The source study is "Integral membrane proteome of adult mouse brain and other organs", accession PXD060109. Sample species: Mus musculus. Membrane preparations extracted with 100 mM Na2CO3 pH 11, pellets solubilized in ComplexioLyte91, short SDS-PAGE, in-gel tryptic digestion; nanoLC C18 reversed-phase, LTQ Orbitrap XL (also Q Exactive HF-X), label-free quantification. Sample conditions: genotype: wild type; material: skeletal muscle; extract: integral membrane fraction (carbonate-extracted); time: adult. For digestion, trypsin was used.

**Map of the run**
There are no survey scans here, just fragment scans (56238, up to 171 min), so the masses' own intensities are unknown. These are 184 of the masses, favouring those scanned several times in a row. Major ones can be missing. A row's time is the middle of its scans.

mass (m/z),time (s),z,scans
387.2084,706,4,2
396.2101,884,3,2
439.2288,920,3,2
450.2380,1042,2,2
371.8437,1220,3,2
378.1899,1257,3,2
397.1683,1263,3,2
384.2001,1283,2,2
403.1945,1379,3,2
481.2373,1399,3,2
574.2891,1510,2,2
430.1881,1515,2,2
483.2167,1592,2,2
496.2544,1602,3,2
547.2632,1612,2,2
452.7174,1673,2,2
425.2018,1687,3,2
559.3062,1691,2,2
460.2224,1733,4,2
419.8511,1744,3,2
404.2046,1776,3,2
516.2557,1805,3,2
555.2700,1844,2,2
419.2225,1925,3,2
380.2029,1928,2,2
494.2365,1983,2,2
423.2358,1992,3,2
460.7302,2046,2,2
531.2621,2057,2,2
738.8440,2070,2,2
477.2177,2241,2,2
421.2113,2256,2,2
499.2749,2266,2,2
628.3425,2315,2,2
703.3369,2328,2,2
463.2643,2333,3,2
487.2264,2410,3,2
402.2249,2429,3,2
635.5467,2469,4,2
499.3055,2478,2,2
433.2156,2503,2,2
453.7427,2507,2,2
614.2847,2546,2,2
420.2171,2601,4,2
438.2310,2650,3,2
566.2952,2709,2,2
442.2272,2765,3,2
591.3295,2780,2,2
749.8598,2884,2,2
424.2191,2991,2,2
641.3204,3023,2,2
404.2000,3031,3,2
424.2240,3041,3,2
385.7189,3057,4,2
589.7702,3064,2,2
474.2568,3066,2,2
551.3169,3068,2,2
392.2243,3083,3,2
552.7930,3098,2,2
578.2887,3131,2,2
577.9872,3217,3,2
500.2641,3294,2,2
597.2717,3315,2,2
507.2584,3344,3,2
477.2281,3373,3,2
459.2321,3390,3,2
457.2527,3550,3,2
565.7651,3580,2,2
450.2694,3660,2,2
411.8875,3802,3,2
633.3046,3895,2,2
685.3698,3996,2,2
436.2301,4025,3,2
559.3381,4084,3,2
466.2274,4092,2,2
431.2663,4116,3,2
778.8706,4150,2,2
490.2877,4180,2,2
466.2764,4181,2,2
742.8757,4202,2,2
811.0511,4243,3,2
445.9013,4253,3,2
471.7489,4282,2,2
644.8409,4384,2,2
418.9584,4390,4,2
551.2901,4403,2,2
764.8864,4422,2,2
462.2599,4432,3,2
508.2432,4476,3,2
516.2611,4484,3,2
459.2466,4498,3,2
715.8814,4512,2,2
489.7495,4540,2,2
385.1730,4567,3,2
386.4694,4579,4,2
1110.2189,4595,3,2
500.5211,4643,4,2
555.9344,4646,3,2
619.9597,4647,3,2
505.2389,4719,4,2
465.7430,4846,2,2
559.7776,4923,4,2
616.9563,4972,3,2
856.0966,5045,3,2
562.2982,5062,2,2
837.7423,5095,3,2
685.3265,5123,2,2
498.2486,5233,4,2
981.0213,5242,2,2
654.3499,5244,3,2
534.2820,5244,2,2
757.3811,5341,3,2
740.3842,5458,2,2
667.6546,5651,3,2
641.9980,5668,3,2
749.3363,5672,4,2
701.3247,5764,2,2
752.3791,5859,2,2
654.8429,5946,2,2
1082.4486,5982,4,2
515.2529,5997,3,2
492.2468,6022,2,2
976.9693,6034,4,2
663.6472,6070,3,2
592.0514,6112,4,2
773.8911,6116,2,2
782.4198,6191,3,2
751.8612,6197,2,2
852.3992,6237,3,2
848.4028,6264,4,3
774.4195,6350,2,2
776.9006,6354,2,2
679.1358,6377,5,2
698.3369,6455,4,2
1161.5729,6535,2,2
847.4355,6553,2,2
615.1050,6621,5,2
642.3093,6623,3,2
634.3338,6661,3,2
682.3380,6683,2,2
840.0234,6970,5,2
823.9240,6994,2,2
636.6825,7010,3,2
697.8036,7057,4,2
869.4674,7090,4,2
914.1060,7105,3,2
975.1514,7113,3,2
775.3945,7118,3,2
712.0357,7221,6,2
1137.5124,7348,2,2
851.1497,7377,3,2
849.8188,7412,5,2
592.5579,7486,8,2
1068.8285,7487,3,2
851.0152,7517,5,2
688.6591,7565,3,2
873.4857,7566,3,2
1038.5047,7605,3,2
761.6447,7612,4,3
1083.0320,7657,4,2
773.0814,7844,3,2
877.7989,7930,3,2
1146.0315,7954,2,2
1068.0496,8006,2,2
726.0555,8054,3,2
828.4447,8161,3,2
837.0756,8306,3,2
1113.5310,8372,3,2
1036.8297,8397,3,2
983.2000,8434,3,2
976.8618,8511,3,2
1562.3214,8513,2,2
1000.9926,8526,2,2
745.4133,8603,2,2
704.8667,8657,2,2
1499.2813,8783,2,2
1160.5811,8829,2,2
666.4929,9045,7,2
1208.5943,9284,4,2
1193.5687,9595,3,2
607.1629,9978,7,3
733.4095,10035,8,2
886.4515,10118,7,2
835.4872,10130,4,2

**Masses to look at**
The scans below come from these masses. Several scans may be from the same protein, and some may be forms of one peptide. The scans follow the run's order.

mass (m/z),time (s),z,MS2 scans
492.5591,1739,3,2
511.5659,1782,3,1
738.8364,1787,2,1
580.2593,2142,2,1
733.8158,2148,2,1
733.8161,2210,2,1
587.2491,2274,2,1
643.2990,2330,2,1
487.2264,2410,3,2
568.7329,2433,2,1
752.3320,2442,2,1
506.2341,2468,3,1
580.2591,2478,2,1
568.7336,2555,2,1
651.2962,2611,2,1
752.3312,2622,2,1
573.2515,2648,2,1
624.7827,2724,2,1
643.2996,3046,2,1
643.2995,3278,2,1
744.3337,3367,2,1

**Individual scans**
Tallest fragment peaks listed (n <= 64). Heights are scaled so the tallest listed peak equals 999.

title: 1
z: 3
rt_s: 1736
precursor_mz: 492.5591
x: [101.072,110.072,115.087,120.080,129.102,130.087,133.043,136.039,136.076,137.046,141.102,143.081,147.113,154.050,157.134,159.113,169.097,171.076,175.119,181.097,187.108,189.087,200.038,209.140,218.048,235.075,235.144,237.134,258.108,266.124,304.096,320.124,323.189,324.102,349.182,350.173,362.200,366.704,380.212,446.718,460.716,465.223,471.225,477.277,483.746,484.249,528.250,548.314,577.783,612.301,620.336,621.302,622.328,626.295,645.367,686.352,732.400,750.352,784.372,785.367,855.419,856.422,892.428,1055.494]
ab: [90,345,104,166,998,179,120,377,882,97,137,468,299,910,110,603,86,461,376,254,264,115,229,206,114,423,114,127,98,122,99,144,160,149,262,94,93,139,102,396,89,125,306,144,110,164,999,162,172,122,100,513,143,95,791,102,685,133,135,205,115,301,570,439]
Marked peaks: 175.119 -> y1 +R, 349.182 -> y3 +SS, 477.277 -> y4 +K, 548.314 -> y5 +A, 645.367 -> y6 +P, 323.189 -> y6^2+, 732.400 -> y7 +S, 366.704 -> y7^2+, 892.428 -> y8 +C(+57.02), 446.718 -> y8^2+, 1055.494 -> y9 +Y, 528.250 -> y9^2+, 577.783 -> y10^2+ +V, 621.302 -> y11^2+ +S, 235.075 -> b2 +SM(+15.99), 171.076 -> b2-64, 258.108 -> b3-64, 304.096 -> b3-18, 471.225 -> parent-64^3+, 141.102 -> internal-PA-28, 159.113 -> internal-SV-28, 169.097 -> internal-PA, 187.108 -> internal-SV, 324.102 -> internal-YC(+57.02), 350.173 -> internal-SVY, 133.043 -> immonium C(cam), 136.076 -> immonium Y
Top candidate: SM(+15.99)SVYC(+57.02)SPAKSSR (confidence 0.99)
From: Sarcoplasmic/endoplasmic reticulum calcium ATPase 1 (Atp2a1, Q8R429)

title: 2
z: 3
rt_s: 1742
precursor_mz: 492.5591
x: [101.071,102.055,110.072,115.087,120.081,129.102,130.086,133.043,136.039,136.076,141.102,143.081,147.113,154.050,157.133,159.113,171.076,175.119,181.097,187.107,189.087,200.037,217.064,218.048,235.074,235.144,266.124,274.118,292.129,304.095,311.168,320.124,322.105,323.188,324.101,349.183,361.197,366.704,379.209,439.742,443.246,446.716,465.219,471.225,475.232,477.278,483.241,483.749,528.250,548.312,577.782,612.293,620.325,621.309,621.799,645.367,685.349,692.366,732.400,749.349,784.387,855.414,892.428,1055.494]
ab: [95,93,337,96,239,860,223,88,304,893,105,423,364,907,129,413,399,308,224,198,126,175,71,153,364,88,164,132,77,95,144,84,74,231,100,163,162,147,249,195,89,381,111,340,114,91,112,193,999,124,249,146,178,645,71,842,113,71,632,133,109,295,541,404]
The same precursor as scan 1 and at about the same time. Shared peaks include that scan's y6^2+, y7, y7^2+, y8, y8^2+, y9, y9^2+ and y10^2+.
Marked peaks: 175.119 -> y1 +R, 349.183 -> y3 +SS, 477.278 -> y4 +K, 548.312 -> y5 +A, 645.367 -> y6 +P, 323.188 -> y6^2+, 732.400 -> y7 +S, 366.704 -> y7^2+, 892.428 -> y8 +C(+57.02), 446.716 -> y8^2+, 1055.494 -> y9 +Y, 528.250 -> y9^2+, 577.782 -> y10^2+ +V, 235.074 -> b2 +SM(+15.99), 322.105 -> b3 +S, 612.293 -> y11-18^2+, 171.076 -> b2-64, 217.064 -> b2-18, 304.095 -> b3-18, 471.225 -> parent-64^3+, 159.113 -> internal-SV-28, 187.107 -> internal-SV, 324.101 -> internal-YC(+57.02), 133.043 -> immonium C(cam), 136.076 -> immonium Y
Top candidate: SM(+15.99)SVYC(+57.02)SPAKSSR (confidence 0.99)
From: Sarcoplasmic/endoplasmic reticulum calcium ATPase 1 (Atp2a1, Q8R429)

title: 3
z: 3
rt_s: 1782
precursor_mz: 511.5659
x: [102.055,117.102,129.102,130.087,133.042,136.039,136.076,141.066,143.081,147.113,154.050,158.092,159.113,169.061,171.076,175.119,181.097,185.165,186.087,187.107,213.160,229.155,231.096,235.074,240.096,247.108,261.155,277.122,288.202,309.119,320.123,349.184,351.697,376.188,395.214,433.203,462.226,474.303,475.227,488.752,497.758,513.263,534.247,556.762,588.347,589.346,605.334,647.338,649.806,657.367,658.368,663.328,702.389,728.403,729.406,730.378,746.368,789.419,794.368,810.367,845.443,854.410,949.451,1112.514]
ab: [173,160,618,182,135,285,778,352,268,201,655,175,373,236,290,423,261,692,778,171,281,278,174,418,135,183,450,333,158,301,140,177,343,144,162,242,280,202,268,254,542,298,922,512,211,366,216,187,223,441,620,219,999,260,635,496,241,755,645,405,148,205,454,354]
Compared with scan 1, the neutral mass is about 57.02 Da heavier. Recurring here: scan 1's b2, y1 and y3. Moved by the same mass, divided by the ion's charge: scan 1's y5 to 605.334, y6 to 702.389, y6^2+ to 351.697, y7 to 789.419, y7^2+ to 395.214.
Marked peaks: 175.119 -> y1 +R, 349.184 -> y3 +SS, 605.334 -> y5 +AK(+57.02), 702.389 -> y6 +P, 351.697 -> y6^2+, 789.419 -> y7 +S, 395.214 -> y7^2+, 949.451 -> y8 +C(+57.02), 475.227 -> y8^2+, 1112.514 -> y9 +Y, 556.762 -> y9^2+, 649.806 -> y11^2+ +SV, 235.074 -> b2 +SM(+15.99), 158.092 -> y1-17, 171.076 -> b2-64, 133.042 -> immonium C(cam), 136.076 -> immonium Y
Top candidate: SM(+15.99)SVYC(+57.02)SPAK(+57.02)SSR (confidence 0.75)
From: Sarcoplasmic/endoplasmic reticulum calcium ATPase 1 (Atp2a1, Q8R429), if the peptide is right

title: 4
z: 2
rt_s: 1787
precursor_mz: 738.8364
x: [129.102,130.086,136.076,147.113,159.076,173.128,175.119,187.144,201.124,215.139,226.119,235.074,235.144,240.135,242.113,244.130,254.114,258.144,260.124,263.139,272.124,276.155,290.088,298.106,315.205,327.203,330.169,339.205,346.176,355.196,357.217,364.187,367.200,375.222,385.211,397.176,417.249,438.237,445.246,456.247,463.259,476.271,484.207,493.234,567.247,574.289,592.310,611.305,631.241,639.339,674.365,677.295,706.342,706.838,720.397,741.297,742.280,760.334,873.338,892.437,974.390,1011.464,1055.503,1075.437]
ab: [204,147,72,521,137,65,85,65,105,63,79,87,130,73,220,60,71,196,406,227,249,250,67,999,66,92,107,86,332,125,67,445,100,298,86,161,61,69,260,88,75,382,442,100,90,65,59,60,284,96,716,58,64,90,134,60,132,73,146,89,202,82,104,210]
Marked peaks: 175.119 -> y1 +R, 892.437 -> y8, 1055.503 -> y9 +Y, 235.074 -> b2 +SM(+15.99), 136.076 -> immonium Y
Top candidate: SM(+15.99)SVYC(+57.02)SPAKSSR isolated at M+1 (confidence 0.25)
From: Sarcoplasmic/endoplasmic reticulum calcium ATPase 1 (Atp2a1, Q8R429), if the peptide is right

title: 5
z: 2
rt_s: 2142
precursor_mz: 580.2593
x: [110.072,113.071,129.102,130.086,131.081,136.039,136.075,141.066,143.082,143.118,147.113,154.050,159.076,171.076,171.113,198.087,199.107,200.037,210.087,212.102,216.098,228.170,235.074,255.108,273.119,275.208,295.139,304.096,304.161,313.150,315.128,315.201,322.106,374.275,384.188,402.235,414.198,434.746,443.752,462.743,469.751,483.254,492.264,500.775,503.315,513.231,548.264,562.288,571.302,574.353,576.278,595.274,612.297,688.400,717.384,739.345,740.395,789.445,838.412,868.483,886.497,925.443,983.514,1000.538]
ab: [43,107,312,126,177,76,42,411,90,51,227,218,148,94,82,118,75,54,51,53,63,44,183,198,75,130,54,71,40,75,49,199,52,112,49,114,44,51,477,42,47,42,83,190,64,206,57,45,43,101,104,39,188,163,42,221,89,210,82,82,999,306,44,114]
Relative to scan 1, this peptide measures about 316.15 Da lighter. Recurring here: that scan's b2. Moved by the same mass: that scan's y8 to 576.278 (y5 here), y9 to 739.345 (y6 here).
Marked peaks: 147.113 -> y1 +K, 315.201 -> y3 +PA, 402.235 -> y4 +S, 576.278 -> y5 +C(+71.04), 739.345 -> y6 +Y, 838.412 -> y7 +V, 925.443 -> y8 +S, 235.074 -> b2 +SM(+15.99), 322.106 -> b3 +S, 129.102 -> y1-18, 130.086 -> y1-17, 171.076 -> b2-64, 304.096 -> b3-18, 136.075 -> immonium Y
Top candidate: SM(+15.99)SVYC(+71.04)SPAK (confidence 0.90)
From: Sarcoplasmic/endoplasmic reticulum calcium ATPase 1 (Atp2a1, Q8R429)

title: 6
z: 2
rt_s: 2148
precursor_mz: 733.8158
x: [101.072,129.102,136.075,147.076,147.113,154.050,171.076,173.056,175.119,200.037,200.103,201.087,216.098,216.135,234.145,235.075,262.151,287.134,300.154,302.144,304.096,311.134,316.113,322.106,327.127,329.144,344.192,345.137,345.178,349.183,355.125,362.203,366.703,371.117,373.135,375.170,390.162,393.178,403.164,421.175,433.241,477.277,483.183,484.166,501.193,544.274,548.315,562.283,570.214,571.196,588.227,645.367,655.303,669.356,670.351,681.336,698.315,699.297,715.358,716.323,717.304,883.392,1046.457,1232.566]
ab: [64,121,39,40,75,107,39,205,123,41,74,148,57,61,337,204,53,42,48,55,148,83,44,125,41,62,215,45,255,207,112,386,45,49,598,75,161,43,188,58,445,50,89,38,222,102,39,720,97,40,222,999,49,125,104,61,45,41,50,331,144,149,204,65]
Compared with scan 1, this peptide measures about 9.04 Da lighter. The peaks in common include scan 1's b2, y1, y3, y4, y5, y6 and y7^2+. Shifted by that mass: scan 1's y8 to 883.392, y9 to 1046.457.
Marked peaks: 175.119 -> y1 +R, 262.151 -> y2 +S, 349.183 -> y3 +S, 477.277 -> y4 +K, 548.315 -> y5 +A, 645.367 -> y6 +P, 366.703 -> y7^2+ +S, 883.392 -> y8 +C(+47.98), 1046.457 -> y9 +Y, 1232.566 -> y11 +SV, 235.075 -> b2 +SM(+15.99), 322.106 -> b3 +S, 421.175 -> b4 +V, 171.076 -> b2-64, 304.096 -> b3-18, 403.164 -> b4-18, 393.178 -> a4, 136.075 -> immonium Y
Top candidate: SM(+15.99)SVYC(+47.98)SPAKSSR (confidence 0.90)
From: Sarcoplasmic/endoplasmic reticulum calcium ATPase 1 (Atp2a1, Q8R429)

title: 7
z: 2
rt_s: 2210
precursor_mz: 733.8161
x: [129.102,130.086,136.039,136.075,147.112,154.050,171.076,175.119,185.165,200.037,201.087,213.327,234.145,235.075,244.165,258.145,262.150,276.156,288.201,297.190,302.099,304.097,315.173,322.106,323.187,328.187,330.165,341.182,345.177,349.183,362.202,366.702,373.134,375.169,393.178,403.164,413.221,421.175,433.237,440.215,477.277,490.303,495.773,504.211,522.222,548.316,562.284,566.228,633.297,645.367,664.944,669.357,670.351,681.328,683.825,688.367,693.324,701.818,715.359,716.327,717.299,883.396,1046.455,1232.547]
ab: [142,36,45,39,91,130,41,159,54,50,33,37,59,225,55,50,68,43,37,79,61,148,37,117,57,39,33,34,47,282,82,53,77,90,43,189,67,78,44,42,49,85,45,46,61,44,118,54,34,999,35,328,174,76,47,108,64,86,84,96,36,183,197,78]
The same precursor as scan 6. Recurring here: scan 6's y3, y4, y5, y6, y7^2+, y8, y9 and y11.
Marked peaks: 175.119 -> y1 +R, 262.150 -> y2 +S, 349.183 -> y3 +S, 477.277 -> y4 +K, 548.316 -> y5 +A, 645.367 -> y6 +P, 323.187 -> y6^2+, 366.702 -> y7^2+ +S, 883.396 -> y8 +C(+47.98), 1046.455 -> y9 +Y, 1232.547 -> y11 +SV, 235.075 -> b2 +SM(+15.99), 322.106 -> b3 +S, 421.175 -> b4 +V, 171.076 -> b2-64, 304.097 -> b3-18, 403.164 -> b4-18, 566.228 -> b5-18, 393.178 -> a4, 701.818 -> parent-64^2+, 297.190 -> internal-PAK, 136.075 -> immonium Y
Top candidate: SM(+15.99)SVYC(+47.98)SPAKSSR (confidence 0.90)
From: Sarcoplasmic/endoplasmic reticulum calcium ATPase 1 (Atp2a1, Q8R429)

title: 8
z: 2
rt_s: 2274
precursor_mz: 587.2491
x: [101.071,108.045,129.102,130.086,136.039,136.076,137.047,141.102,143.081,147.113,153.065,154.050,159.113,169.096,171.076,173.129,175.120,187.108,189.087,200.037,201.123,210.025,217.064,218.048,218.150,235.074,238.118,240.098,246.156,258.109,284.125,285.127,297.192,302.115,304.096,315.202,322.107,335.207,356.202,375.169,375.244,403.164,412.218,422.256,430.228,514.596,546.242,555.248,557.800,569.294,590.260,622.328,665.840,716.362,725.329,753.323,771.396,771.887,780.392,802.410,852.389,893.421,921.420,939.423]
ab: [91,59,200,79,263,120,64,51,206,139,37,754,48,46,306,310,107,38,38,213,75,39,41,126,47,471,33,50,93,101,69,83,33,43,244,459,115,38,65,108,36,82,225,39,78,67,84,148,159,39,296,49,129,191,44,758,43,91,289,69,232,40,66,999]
Relative to scan 5, the neutral mass is about 13.98 Da heavier. Shared peaks include scan 5's b2, b3, y1 and y3. Moved by the same mass: scan 5's y5 to 590.260, y6 to 753.323, y7 to 852.389, y8 to 939.423.
Marked peaks: 147.113 -> y1 +K, 218.150 -> y2 +A, 315.202 -> y3 +P, 430.228 -> y4 +S(+27.99), 590.260 -> y5 +C(+57.02), 753.323 -> y6 +Y, 852.389 -> y7 +V, 939.423 -> y8 +S, 235.074 -> b2 +SM(+15.99), 322.107 -> b3 +S, 129.102 -> y1-18, 130.086 -> y1-17, 201.123 -> y2-17, 297.192 -> y3-18, 412.218 -> y4-18, 921.420 -> y8-18, 171.076 -> b2-64, 217.064 -> b2-18, 258.109 -> b3-64, 304.096 -> b3-18, 403.164 -> b4-18, 555.248 -> parent-64^2+, 141.102 -> internal-PA-28, 159.113 -> internal-SV-28, 169.096 -> internal-PA, 187.108 -> internal-SV, 284.125 -> internal-S(+27.99)PA, 136.076 -> immonium Y
Top candidate: SM(+15.99)SVYC(+57.02)S(+27.99)PAK (confidence 0.90)
From: Sarcoplasmic/endoplasmic reticulum calcium ATPase 1 (Atp2a1, Q8R429)

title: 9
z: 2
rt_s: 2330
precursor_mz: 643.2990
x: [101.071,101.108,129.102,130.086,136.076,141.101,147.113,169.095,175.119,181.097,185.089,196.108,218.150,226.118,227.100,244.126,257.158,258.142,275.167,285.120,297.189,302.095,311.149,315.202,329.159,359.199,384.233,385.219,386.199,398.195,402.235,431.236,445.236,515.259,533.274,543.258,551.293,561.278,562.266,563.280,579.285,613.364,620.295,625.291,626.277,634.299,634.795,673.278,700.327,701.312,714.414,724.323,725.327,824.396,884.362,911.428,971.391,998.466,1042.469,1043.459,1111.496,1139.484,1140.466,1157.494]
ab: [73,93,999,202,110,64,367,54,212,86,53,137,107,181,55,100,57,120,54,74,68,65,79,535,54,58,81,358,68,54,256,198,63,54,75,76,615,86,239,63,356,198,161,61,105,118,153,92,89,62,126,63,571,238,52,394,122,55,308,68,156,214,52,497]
Compared with scan 8, the neutral mass is about 112.10 Da heavier. Shared peaks include that scan's y1, y2 and y3.
Marked peaks: 147.113 -> y1 +K, 218.150 -> y2 +A, 315.202 -> y3 +P, 402.235 -> y4 +S, 562.266 -> y5 +C(+57.02), 725.327 -> y6 +Y, 824.396 -> y7 +V, 911.428 -> y8 +S, 1042.469 -> y9 +M, 1157.494 -> y10 +S(+27.99), 244.126 -> b2 +KS(+27.99), 884.362 -> b7, 971.391 -> b8 +S, 1139.484 -> b10 +PA, 129.102 -> y1-18, 130.086 -> y1-17, 297.189 -> y3-18, 1140.466 -> y10-17, 226.118 -> b2-18, 227.100 -> b2-17, 543.258 -> b5-18, 101.108 -> a1, 1111.496 -> a10, 634.299 -> parent-18^2+, 141.101 -> internal-PA-28, 169.095 -> internal-PA, 136.076 -> immonium Y, 634.795 -> parent-18^2+ isotope
Top candidate: KS(+27.99)MSVYC(+57.02)SPAK (confidence 0.90)
From: Sarcoplasmic/endoplasmic reticulum calcium ATPase 1 (Atp2a1, Q8R429)

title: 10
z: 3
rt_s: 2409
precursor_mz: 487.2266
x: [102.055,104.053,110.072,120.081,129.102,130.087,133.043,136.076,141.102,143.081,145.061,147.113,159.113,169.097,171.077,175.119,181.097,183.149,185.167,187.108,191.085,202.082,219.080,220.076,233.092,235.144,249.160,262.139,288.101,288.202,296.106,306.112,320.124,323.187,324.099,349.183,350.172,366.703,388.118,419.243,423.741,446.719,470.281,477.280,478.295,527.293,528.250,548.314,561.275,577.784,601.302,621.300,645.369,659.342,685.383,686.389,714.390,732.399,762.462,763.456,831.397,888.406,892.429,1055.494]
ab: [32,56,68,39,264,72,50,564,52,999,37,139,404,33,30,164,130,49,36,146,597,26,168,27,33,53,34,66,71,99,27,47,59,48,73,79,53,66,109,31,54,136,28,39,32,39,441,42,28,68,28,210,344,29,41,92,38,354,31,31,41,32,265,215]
Relative to scan 1, this peptide measures about 16.00 Da lighter. Recurring here: scan 1's y7, y7^2+, y8, y8^2+, y9, y9^2+, y10^2+ and y11^2+. Moved by the same mass: scan 1's b2 to 219.080.
Marked peaks: 175.119 -> y1 +R, 349.183 -> y3 +SS, 477.280 -> y4 +K, 548.314 -> y5 +A, 645.369 -> y6 +P, 323.187 -> y6^2+, 732.399 -> y7 +S, 366.703 -> y7^2+, 892.429 -> y8 +C(+57.02), 446.719 -> y8^2+, 1055.494 -> y9 +Y, 528.250 -> y9^2+, 577.784 -> y10^2+ +V, 621.300 -> y11^2+ +S, 219.080 -> b2 +SM, 306.112 -> b3 +S, 714.390 -> y7-18, 288.101 -> b3-18, 191.085 -> a2, 141.102 -> internal-PA-28, 159.113 -> internal-SV-28, 169.097 -> internal-PA, 187.108 -> internal-SV, 296.106 -> internal-YC(+57.02)-28, 324.099 -> internal-YC(+57.02), 350.172 -> internal-SVY, 104.053 -> immonium M, 133.043 -> immonium C(cam), 136.076 -> immonium Y
Top candidate: SMSVYC(+57.02)SPAKSSR (confidence 0.99)
From: Sarcoplasmic/endoplasmic reticulum calcium ATPase 1 (Atp2a1, Q8R429)

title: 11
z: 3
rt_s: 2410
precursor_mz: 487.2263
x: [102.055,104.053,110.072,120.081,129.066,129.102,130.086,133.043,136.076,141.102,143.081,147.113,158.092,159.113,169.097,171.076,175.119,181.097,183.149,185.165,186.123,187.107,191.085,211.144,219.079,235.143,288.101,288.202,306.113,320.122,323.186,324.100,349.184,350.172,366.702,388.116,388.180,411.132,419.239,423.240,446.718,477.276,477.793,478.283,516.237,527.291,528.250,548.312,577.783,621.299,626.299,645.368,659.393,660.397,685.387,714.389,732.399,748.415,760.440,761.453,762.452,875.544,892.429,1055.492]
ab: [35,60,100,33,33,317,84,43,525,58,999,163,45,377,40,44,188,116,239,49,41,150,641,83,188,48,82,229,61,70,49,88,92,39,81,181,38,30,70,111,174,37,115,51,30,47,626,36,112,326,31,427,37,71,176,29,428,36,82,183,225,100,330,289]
The same precursor as scan 10 and at about the same time. Recurring here: that scan's y7, y7^2+, y8, y8^2+, y9, y9^2+, y10^2+ and y11^2+.
Marked peaks: 175.119 -> y1 +R, 349.184 -> y3 +SS, 477.276 -> y4 +K, 548.312 -> y5 +A, 645.368 -> y6 +P, 323.186 -> y6^2+, 732.399 -> y7 +S, 366.702 -> y7^2+, 892.429 -> y8 +C(+57.02), 446.718 -> y8^2+, 1055.492 -> y9 +Y, 528.250 -> y9^2+, 577.783 -> y10^2+ +V, 621.299 -> y11^2+ +S, 219.079 -> b2 +SM, 306.113 -> b3 +S, 158.092 -> y1-17, 714.389 -> y7-18, 288.101 -> b3-18, 191.085 -> a2, 141.102 -> internal-PA-28, 159.113 -> internal-SV-28, 169.097 -> internal-PA, 187.107 -> internal-SV, 324.100 -> internal-YC(+57.02), 350.172 -> internal-SVY, 411.132 -> internal-YC(+57.02)S, 104.053 -> immonium M, 133.043 -> immonium C(cam), 136.076 -> immonium Y
Top candidate: SMSVYC(+57.02)SPAKSSR (confidence 0.99)
From: Sarcoplasmic/endoplasmic reticulum calcium ATPase 1 (Atp2a1, Q8R429)

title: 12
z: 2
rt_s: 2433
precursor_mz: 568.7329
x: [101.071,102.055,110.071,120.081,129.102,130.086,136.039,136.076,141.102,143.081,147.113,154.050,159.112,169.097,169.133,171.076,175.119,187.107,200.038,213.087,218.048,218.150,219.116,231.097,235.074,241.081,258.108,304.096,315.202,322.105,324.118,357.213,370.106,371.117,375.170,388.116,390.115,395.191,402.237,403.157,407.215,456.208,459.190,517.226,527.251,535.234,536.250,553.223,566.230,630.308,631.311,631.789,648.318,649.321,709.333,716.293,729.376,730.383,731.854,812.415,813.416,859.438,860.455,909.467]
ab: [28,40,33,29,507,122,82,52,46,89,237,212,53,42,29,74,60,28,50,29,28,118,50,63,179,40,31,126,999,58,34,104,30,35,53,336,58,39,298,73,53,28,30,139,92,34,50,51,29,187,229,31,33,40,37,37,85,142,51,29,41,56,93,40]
Relative to scan 6, this peptide measures about 330.17 Da lighter. The peaks in common include that scan's b2 and b3. Shifted by that mass: scan 6's y4 to 147.113 (y1 here), y5 to 218.150 (y2 here), y6 to 315.202 (y3 here), y8 to 553.223 (y5 here), y9 to 716.293 (y6 here).
Marked peaks: 147.113 -> y1 +K, 218.150 -> y2 +A, 315.202 -> y3 +P, 402.237 -> y4 +S, 553.223 -> y5 +C(+47.98), 716.293 -> y6 +Y, 235.074 -> b2 +SM(+15.99), 322.105 -> b3 +S, 129.102 -> y1-18, 130.086 -> y1-17, 171.076 -> b2-64, 258.108 -> b3-64, 304.096 -> b3-18, 566.230 -> b5-18, 136.076 -> immonium Y
Top candidate: SM(+15.99)SVYC(+47.98)SPAK (confidence 0.90)
From: Sarcoplasmic/endoplasmic reticulum calcium ATPase 1 (Atp2a1, Q8R429)

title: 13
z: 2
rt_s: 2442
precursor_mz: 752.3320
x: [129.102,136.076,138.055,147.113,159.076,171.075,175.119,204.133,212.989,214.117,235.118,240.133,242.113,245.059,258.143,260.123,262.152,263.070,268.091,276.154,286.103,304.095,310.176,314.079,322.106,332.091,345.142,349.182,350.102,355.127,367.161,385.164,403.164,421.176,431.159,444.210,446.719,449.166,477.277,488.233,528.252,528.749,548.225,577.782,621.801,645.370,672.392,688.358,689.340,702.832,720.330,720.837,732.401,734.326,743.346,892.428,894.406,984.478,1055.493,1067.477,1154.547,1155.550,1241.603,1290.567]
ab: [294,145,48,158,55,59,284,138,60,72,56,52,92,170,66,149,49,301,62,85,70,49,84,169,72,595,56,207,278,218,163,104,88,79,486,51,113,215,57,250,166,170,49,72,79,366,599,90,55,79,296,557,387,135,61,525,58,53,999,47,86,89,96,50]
Relative to scan 1, the neutral mass is about 27.99 Da heavier. Recurring here: that scan's y4, y6, y7, y8, y8^2+, y9, y9^2+ and y10^2+. Shifted by that mass: scan 1's b2 to 263.070.
Marked peaks: 175.119 -> y1 +R, 262.152 -> y2 +S, 349.182 -> y3 +S, 477.277 -> y4 +K, 645.370 -> y6 +PA, 732.401 -> y7 +S, 892.428 -> y8 +C(+57.02), 446.719 -> y8^2+, 1055.493 -> y9 +Y, 528.252 -> y9^2+, 1154.547 -> y10 +V, 577.782 -> y10^2+, 1241.603 -> y11 +S, 263.070 -> b2 +(+27.99)-SM(+15.99), 350.102 -> b3 +S, 449.166 -> b4 +V, 245.059 -> b2-18, 286.103 -> b3-64, 332.091 -> b3-18, 431.159 -> b4-18, 322.106 -> a3, 421.176 -> a4, 720.330 -> parent-64^2+, 136.076 -> immonium Y, 528.749 -> y9^2+ isotope, 1155.550 -> y10 isotope
Top candidate: (+27.99)-SM(+15.99)SVYC(+57.02)SPAKSSR (confidence 0.85)
From: Sarcoplasmic/endoplasmic reticulum calcium ATPase 1 (Atp2a1, Q8R429)

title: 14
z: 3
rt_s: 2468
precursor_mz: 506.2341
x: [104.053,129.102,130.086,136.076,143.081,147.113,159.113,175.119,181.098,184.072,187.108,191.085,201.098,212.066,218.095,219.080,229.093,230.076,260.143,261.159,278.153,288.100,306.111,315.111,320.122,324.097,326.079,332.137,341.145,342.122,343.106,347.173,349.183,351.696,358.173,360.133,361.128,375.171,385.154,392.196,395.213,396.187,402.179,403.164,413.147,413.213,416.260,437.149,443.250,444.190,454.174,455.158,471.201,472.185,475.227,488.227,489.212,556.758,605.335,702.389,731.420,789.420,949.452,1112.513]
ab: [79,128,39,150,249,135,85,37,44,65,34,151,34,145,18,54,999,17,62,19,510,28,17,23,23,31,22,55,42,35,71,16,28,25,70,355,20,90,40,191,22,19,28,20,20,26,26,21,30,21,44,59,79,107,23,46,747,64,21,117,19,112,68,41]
Against scan 10, the neutral mass is about 57.02 Da heavier. Shared peaks include scan 10's b2, b3, y1 and y3. Moved by the same mass, divided by the ion's charge: that scan's y5 to 605.335, y6 to 702.389, y6^2+ to 351.696, y7 to 789.420, y7^2+ to 395.213.
Marked peaks: 175.119 -> y1 +R, 349.183 -> y3 +SS, 605.335 -> y5 +AK(+57.02), 702.389 -> y6 +P, 351.696 -> y6^2+, 789.420 -> y7 +S, 395.213 -> y7^2+, 949.452 -> y8 +C(+57.02), 475.227 -> y8^2+, 1112.513 -> y9 +Y, 556.758 -> y9^2+, 219.080 -> b2 +SM, 306.111 -> b3 +S, 288.100 -> b3-18, 191.085 -> a2, 104.053 -> immonium M, 136.076 -> immonium Y
Top candidate: SMSVYC(+57.02)SPAK(+57.02)SSR (confidence 0.75)
From: Sarcoplasmic/endoplasmic reticulum calcium ATPase 1 (Atp2a1, Q8R429), if the peptide is right

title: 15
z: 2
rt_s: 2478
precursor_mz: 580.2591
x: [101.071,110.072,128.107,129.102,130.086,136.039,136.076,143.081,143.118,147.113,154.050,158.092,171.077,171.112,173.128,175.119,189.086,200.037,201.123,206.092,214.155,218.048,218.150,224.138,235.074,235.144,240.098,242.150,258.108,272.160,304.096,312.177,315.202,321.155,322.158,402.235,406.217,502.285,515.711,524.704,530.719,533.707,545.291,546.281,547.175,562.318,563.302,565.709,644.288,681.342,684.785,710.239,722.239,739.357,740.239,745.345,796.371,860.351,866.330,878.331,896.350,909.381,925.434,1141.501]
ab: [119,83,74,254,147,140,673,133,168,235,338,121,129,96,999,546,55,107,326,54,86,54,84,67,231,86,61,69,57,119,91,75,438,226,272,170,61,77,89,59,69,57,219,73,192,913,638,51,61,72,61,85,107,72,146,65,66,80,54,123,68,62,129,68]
Same precursor as scan 5, but 6 min later. The peaks in common include that scan's b2, y1, y3 and y4.
Marked peaks: 147.113 -> y1 +K, 218.150 -> y2 +A, 315.202 -> y3 +P, 402.235 -> y4 +S, 235.074 -> b2 +SM(+15.99), 129.102 -> y1-18, 130.086 -> y1-17, 201.123 -> y2-17, 171.077 -> b2-64, 258.108 -> b3-64, 304.096 -> b3-18, 136.076 -> immonium Y
Top candidate: SM(+15.99)SVYC(+71.04)SPAK (confidence 0.70)
From: Sarcoplasmic/endoplasmic reticulum calcium ATPase 1 (Atp2a1, Q8R429), if the peptide is right

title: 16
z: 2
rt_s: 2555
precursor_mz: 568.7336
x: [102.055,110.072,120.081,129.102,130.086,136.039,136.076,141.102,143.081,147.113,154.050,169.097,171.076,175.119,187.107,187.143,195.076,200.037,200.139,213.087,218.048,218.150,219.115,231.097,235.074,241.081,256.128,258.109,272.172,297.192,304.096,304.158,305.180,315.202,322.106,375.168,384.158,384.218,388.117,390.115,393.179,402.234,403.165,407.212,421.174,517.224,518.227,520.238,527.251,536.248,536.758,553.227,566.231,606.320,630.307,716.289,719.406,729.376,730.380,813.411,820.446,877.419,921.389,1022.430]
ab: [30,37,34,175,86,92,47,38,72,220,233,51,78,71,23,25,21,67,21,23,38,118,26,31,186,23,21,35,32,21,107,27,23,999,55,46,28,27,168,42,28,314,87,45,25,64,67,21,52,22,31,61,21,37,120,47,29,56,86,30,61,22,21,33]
Same precursor as scan 12, but 2 min later. Recurring here: scan 12's b2, b3, y1, y2, y3, y4, y5 and y6.
Marked peaks: 147.113 -> y1 +K, 218.150 -> y2 +A, 315.202 -> y3 +P, 402.234 -> y4 +S, 553.227 -> y5 +C(+47.98), 716.289 -> y6 +Y, 235.074 -> b2 +SM(+15.99), 322.106 -> b3 +S, 421.174 -> b4 +V, 129.102 -> y1-18, 130.086 -> y1-17, 200.139 -> y2-18, 297.192 -> y3-18, 171.076 -> b2-64, 258.109 -> b3-64, 304.096 -> b3-18, 403.165 -> b4-18, 520.238 -> b5-64, 566.231 -> b5-18, 393.179 -> a4, 141.102 -> internal-PA-28, 169.097 -> internal-PA, 187.107 -> internal-SV, 256.128 -> internal-SPA, 136.076 -> immonium Y
Top candidate: SM(+15.99)SVYC(+47.98)SPAK (confidence 0.90)
From: Sarcoplasmic/endoplasmic reticulum calcium ATPase 1 (Atp2a1, Q8R429)

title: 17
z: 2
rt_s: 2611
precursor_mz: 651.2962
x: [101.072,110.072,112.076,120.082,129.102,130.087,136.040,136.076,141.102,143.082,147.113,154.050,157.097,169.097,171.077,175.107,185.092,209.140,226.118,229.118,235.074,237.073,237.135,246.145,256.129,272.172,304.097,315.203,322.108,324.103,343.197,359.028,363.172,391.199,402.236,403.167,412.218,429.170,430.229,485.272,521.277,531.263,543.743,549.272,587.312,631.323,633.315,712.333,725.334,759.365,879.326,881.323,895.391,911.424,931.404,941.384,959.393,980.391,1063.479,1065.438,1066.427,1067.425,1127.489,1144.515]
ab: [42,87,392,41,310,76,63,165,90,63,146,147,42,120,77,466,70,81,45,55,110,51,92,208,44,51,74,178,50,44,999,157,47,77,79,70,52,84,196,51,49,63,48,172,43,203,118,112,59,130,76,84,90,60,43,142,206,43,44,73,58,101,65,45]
Marked peaks: none made
Top candidate: no confident match

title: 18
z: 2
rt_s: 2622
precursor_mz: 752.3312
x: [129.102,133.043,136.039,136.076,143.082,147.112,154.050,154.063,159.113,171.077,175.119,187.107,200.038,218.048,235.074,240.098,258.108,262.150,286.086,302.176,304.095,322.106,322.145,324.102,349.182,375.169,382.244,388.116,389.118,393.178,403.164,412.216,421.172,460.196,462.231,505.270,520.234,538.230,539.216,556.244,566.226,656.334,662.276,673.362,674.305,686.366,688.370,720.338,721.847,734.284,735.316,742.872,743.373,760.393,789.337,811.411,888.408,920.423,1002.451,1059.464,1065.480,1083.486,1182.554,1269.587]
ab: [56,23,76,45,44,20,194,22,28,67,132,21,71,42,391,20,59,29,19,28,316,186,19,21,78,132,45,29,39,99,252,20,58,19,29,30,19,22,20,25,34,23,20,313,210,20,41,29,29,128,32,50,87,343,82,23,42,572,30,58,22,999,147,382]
Same precursor as scan 13, but 3 min later. A modification may sit on another residue here, which would move the fragments between the two sites. Shared peaks include that scan's y1, y2 and y3.
Marked peaks: 175.119 -> y1 +R, 262.150 -> y2 +S, 349.182 -> y3 +S, 505.270 -> y4 +K(+27.99), 673.362 -> y6 +PA, 760.393 -> y7 +S, 920.423 -> y8 +C(+57.02), 1083.486 -> y9 +Y, 1182.554 -> y10 +V, 1269.587 -> y11 +S, 235.074 -> b2 +SM(+15.99), 322.106 -> b3 +S, 421.172 -> b4 +V, 656.334 -> y6-17, 743.373 -> y7-17, 1065.480 -> y9-18, 171.077 -> b2-64, 258.108 -> b3-64, 304.095 -> b3-18, 403.164 -> b4-18, 566.226 -> b5-18, 393.178 -> a4, 159.113 -> internal-SV-28, 187.107 -> internal-SV, 324.102 -> internal-YC(+57.02), 412.216 -> internal-SPAK(+27.99), 133.043 -> immonium C(cam), 136.076 -> immonium Y
Top candidate: SM(+15.99)SVYC(+57.02)SPAK(+27.99)SSR (confidence 0.90)
From: Sarcoplasmic/endoplasmic reticulum calcium ATPase 1 (Atp2a1, Q8R429)

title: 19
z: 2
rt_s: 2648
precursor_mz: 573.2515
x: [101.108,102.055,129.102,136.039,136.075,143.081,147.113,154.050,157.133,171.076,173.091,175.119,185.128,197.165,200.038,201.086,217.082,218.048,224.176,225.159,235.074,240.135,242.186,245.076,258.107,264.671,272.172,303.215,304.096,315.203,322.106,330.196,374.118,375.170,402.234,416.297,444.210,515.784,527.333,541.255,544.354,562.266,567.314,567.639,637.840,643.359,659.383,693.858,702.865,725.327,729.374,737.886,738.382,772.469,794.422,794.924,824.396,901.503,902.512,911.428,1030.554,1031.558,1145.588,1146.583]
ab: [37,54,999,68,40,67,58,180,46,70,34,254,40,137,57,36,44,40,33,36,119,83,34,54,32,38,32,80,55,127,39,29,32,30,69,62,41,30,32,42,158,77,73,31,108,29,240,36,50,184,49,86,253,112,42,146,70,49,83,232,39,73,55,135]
Relative to scan 16, this peptide measures about 9.04 Da heavier. Recurring here: that scan's b2, b3, y1, y3 and y4. Shifted by that mass: that scan's y5 to 562.266, y6 to 725.327.
Marked peaks: 147.113 -> y1 +K, 315.203 -> y3 +PA, 402.234 -> y4 +S, 562.266 -> y5 +C(+57.02), 725.327 -> y6 +Y, 824.396 -> y7 +V, 911.428 -> y8 +S, 235.074 -> b2 +SM(+15.99), 322.106 -> b3 +S, 129.102 -> y1-18, 171.076 -> b2-64, 258.107 -> b3-64, 304.096 -> b3-18, 541.255 -> parent-64^2+, 101.108 -> immonium K, 136.075 -> immonium Y
Top candidate: SM(+15.99)SVYC(+57.02)SPAK (confidence 0.99)
From: Sarcoplasmic/endoplasmic reticulum calcium ATPase 1 (Atp2a1, Q8R429)

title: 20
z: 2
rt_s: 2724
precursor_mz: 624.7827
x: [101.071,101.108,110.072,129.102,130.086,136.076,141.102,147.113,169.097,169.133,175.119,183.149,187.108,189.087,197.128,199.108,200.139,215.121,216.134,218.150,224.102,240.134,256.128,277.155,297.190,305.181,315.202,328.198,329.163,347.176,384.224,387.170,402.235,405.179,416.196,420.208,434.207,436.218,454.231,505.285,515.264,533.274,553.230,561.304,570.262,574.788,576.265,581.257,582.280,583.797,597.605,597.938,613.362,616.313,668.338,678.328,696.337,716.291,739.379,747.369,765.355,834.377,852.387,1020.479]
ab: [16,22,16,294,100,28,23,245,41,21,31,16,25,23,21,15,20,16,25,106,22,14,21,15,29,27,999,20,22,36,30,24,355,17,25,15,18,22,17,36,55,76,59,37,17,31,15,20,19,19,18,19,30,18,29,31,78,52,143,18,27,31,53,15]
Against scan 9, the neutral mass is about 37.03 Da lighter. The peaks in common include that scan's y1, y2, y3 and y4.
Marked peaks: 147.113 -> y1 +K, 218.150 -> y2 +A, 315.202 -> y3 +P, 402.235 -> y4 +S, 553.230 -> y5 +C(+47.98), 716.291 -> y6 +Y, 216.134 -> b2 +KS, 347.176 -> b3 +M, 434.207 -> b4 +S, 533.274 -> b5 +V, 696.337 -> b6 +Y, 129.102 -> y1-18, 130.086 -> y1-17, 200.139 -> y2-18, 297.190 -> y3-18, 384.224 -> y4-18, 199.108 -> b2-17, 329.163 -> b3-18, 416.196 -> b4-18, 515.264 -> b5-18, 678.328 -> b6-18, 101.108 -> a1, 141.102 -> internal-PA-28, 169.097 -> internal-PA, 187.108 -> internal-SV, 256.128 -> internal-SPA, 405.179 -> internal-SMSV, 136.076 -> immonium Y
Top candidate: KSMSVYC(+47.98)SPAK (confidence 0.90)
From: Sarcoplasmic/endoplasmic reticulum calcium ATPase 1 (Atp2a1, Q8R429)

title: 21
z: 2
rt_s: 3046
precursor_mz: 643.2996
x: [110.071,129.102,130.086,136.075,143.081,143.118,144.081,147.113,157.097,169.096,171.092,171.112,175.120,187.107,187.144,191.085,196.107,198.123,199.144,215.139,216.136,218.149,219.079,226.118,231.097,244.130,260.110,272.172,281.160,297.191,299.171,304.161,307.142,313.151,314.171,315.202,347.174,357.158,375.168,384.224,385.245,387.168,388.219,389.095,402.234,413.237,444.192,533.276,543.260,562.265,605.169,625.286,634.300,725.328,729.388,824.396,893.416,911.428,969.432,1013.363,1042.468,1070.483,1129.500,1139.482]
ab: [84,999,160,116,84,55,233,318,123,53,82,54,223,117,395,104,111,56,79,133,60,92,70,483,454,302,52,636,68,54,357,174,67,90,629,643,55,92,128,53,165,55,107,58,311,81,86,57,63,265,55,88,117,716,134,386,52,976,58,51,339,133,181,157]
Same precursor as scan 9, but 12 min later. A modification may sit on another residue here, which would move the fragments between the two sites. Recurring here: scan 9's y2, y3, y4, y5, y6, y7, y8 and y9.
Marked peaks: 147.113 -> y1 +K, 218.149 -> y2 +A, 315.202 -> y3 +P, 402.234 -> y4 +S, 562.265 -> y5 +C(+57.02), 725.328 -> y6 +Y, 824.396 -> y7 +V, 911.428 -> y8 +S, 1042.468 -> y9 +M, 1129.500 -> y10 +S, 157.097 -> b1 +(+27.99)-K, 244.130 -> b2 +S, 375.168 -> b3 +M, 1139.482 -> b10, 130.086 -> y1-17, 297.191 -> y3-18, 384.224 -> y4-18, 893.416 -> y8-18, 226.118 -> b2-18, 357.158 -> b3-18, 444.192 -> b4-18, 543.260 -> b5-18, 129.102 -> a1, 216.136 -> a2, 347.174 -> a3, 169.096 -> internal-PA, 187.107 -> internal-SV, 191.085 -> internal-SM-28, 219.079 -> internal-SM, 136.075 -> immonium Y
Top candidate: (+27.99)-KSMSVYC(+57.02)SPAK (confidence 0.80) / K(+27.99)SMSVYC(+57.02)SPAK (confidence 0.10)
The doubt is over which residue is modified.
From: Sarcoplasmic/endoplasmic reticulum calcium ATPase 1 (Atp2a1, Q8R429)

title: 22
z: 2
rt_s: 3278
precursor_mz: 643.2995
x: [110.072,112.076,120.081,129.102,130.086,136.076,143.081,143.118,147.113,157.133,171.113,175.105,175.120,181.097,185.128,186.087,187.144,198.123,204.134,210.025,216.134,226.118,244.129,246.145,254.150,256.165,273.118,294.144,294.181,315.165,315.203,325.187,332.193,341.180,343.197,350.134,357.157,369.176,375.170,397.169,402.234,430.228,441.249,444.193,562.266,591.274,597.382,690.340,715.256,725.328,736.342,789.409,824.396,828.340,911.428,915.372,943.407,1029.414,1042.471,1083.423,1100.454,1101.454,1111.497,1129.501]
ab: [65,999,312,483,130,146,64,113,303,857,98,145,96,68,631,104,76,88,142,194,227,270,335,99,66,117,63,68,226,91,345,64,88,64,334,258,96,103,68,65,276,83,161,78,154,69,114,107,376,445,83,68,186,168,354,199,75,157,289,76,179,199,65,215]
Same precursor as scan 9, but 16 min later. A modification may sit on another residue here, which would move the fragments between the two sites. Recurring here: scan 9's y1, y3, y4, y5, y6, y7, y8 and y9.
Marked peaks: 147.113 -> y1 +K, 315.203 -> y3 +PA, 402.234 -> y4 +S, 562.266 -> y5 +C(+57.02), 725.328 -> y6 +Y, 824.396 -> y7 +V, 911.428 -> y8 +S, 1042.471 -> y9 +M, 1129.501 -> y10 +S, 244.129 -> b2 +K(+27.99)S, 375.170 -> b3 +M, 130.086 -> y1-17, 1111.497 -> y10-18, 226.118 -> b2-18, 357.157 -> b3-18, 444.193 -> b4-18, 129.102 -> a1, 216.134 -> a2, 136.076 -> immonium Y
Top candidate: K(+27.99)SMSVYC(+57.02)SPAK (confidence 0.85)
From: Sarcoplasmic/endoplasmic reticulum calcium ATPase 1 (Atp2a1, Q8R429)

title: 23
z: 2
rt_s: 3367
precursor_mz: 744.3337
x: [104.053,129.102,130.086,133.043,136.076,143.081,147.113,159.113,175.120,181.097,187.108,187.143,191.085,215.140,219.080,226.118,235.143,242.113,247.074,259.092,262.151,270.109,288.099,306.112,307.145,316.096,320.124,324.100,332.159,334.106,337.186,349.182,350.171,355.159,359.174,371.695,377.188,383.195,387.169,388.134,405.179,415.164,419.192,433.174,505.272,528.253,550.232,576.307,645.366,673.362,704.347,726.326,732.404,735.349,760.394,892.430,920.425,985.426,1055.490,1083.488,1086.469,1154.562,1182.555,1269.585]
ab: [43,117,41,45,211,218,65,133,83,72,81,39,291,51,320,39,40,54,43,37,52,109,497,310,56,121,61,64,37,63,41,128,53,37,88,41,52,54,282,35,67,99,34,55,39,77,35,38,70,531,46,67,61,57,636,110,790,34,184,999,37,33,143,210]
Against scan 18, this peptide measures about 15.99 Da lighter. Recurring here: scan 18's y3, y4, y6, y7, y8, y9, y10 and y11. Shifted by that mass: scan 18's b2 to 219.080, b3 to 306.112, b4 to 405.179.
Marked peaks: 175.120 -> y1 +R, 262.151 -> y2 +S, 349.182 -> y3 +S, 505.272 -> y4 +K(+27.99), 576.307 -> y5 +A, 673.362 -> y6 +P, 337.186 -> y6^2+, 760.394 -> y7 +S, 920.425 -> y8 +C(+57.02), 1083.488 -> y9 +Y, 1182.555 -> y10 +V, 1269.585 -> y11 +S, 219.080 -> b2 +SM, 306.112 -> b3 +S, 405.179 -> b4 +V, 332.159 -> y3-17, 371.695 -> y7-18^2+, 288.099 -> b3-18, 387.169 -> b4-18, 550.232 -> b5-18, 191.085 -> a2, 377.188 -> a4, 159.113 -> internal-SV-28, 187.108 -> internal-SV, 324.100 -> internal-YC(+57.02), 350.171 -> internal-SVY, 104.053 -> immonium M, 133.043 -> immonium C(cam), 136.076 -> immonium Y
Top candidate: SMSVYC(+57.02)SPAK(+27.99)SSR (confidence 0.90)
From: Sarcoplasmic/endoplasmic reticulum calcium ATPase 1 (Atp2a1, Q8R429)

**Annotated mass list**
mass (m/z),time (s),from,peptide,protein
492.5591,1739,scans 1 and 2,SM(+15.99)SVYC(+57.02)SPAKSSR,Atp2a1
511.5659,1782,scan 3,SM(+15.99)SVYC(+57.02)SPAK(+57.02)SSR (uncertain),"Atp2a1, if the peptide is right"
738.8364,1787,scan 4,SM(+15.99)SVYC(+57.02)SPAKSSR isolated at M+1 (only a guess),"Atp2a1, if the peptide is right"
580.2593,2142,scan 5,SM(+15.99)SVYC(+71.04)SPAK,Atp2a1
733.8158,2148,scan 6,SM(+15.99)SVYC(+47.98)SPAKSSR,Atp2a1
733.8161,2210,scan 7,SM(+15.99)SVYC(+47.98)SPAKSSR,Atp2a1
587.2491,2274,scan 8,SM(+15.99)SVYC(+57.02)S(+27.99)PAK,Atp2a1
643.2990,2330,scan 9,KS(+27.99)MSVYC(+57.02)SPAK,Atp2a1
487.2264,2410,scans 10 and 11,SMSVYC(+57.02)SPAKSSR,Atp2a1
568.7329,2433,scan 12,SM(+15.99)SVYC(+47.98)SPAK,Atp2a1
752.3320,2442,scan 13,(+27.99)-SM(+15.99)SVYC(+57.02)SPAKSSR,Atp2a1
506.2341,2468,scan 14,SMSVYC(+57.02)SPAK(+57.02)SSR (uncertain),"Atp2a1, if the peptide is right"
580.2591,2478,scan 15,SM(+15.99)SVYC(+71.04)SPAK (uncertain),"Atp2a1, if the peptide is right"
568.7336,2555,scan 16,SM(+15.99)SVYC(+47.98)SPAK,Atp2a1
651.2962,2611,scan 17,unlabelled,-
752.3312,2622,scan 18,SM(+15.99)SVYC(+57.02)SPAK(+27.99)SSR,Atp2a1
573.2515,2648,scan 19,SM(+15.99)SVYC(+57.02)SPAK,Atp2a1
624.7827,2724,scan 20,KSMSVYC(+47.98)SPAK,Atp2a1
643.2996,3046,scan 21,(+27.99)-KSMSVYC(+57.02)SPAK (site uncertain),Atp2a1
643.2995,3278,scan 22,K(+27.99)SMSVYC(+57.02)SPAK,Atp2a1
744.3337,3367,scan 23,SMSVYC(+57.02)SPAK(+27.99)SSR,Atp2a1

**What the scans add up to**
- Scans 1, 2, 5, 6, 7, 8, 9, 10, 11, 12, 13, 16, 18, 19, 20, 21, 22 and 23: 3 peptides of Sarcoplasmic/endoplasmic reticulum calcium ATPase 1 (Atp2a1, Q8R429). These scans cover residues 492-505 of its 994 residues. Scans 3, 4, 14 and 15 may belong here too.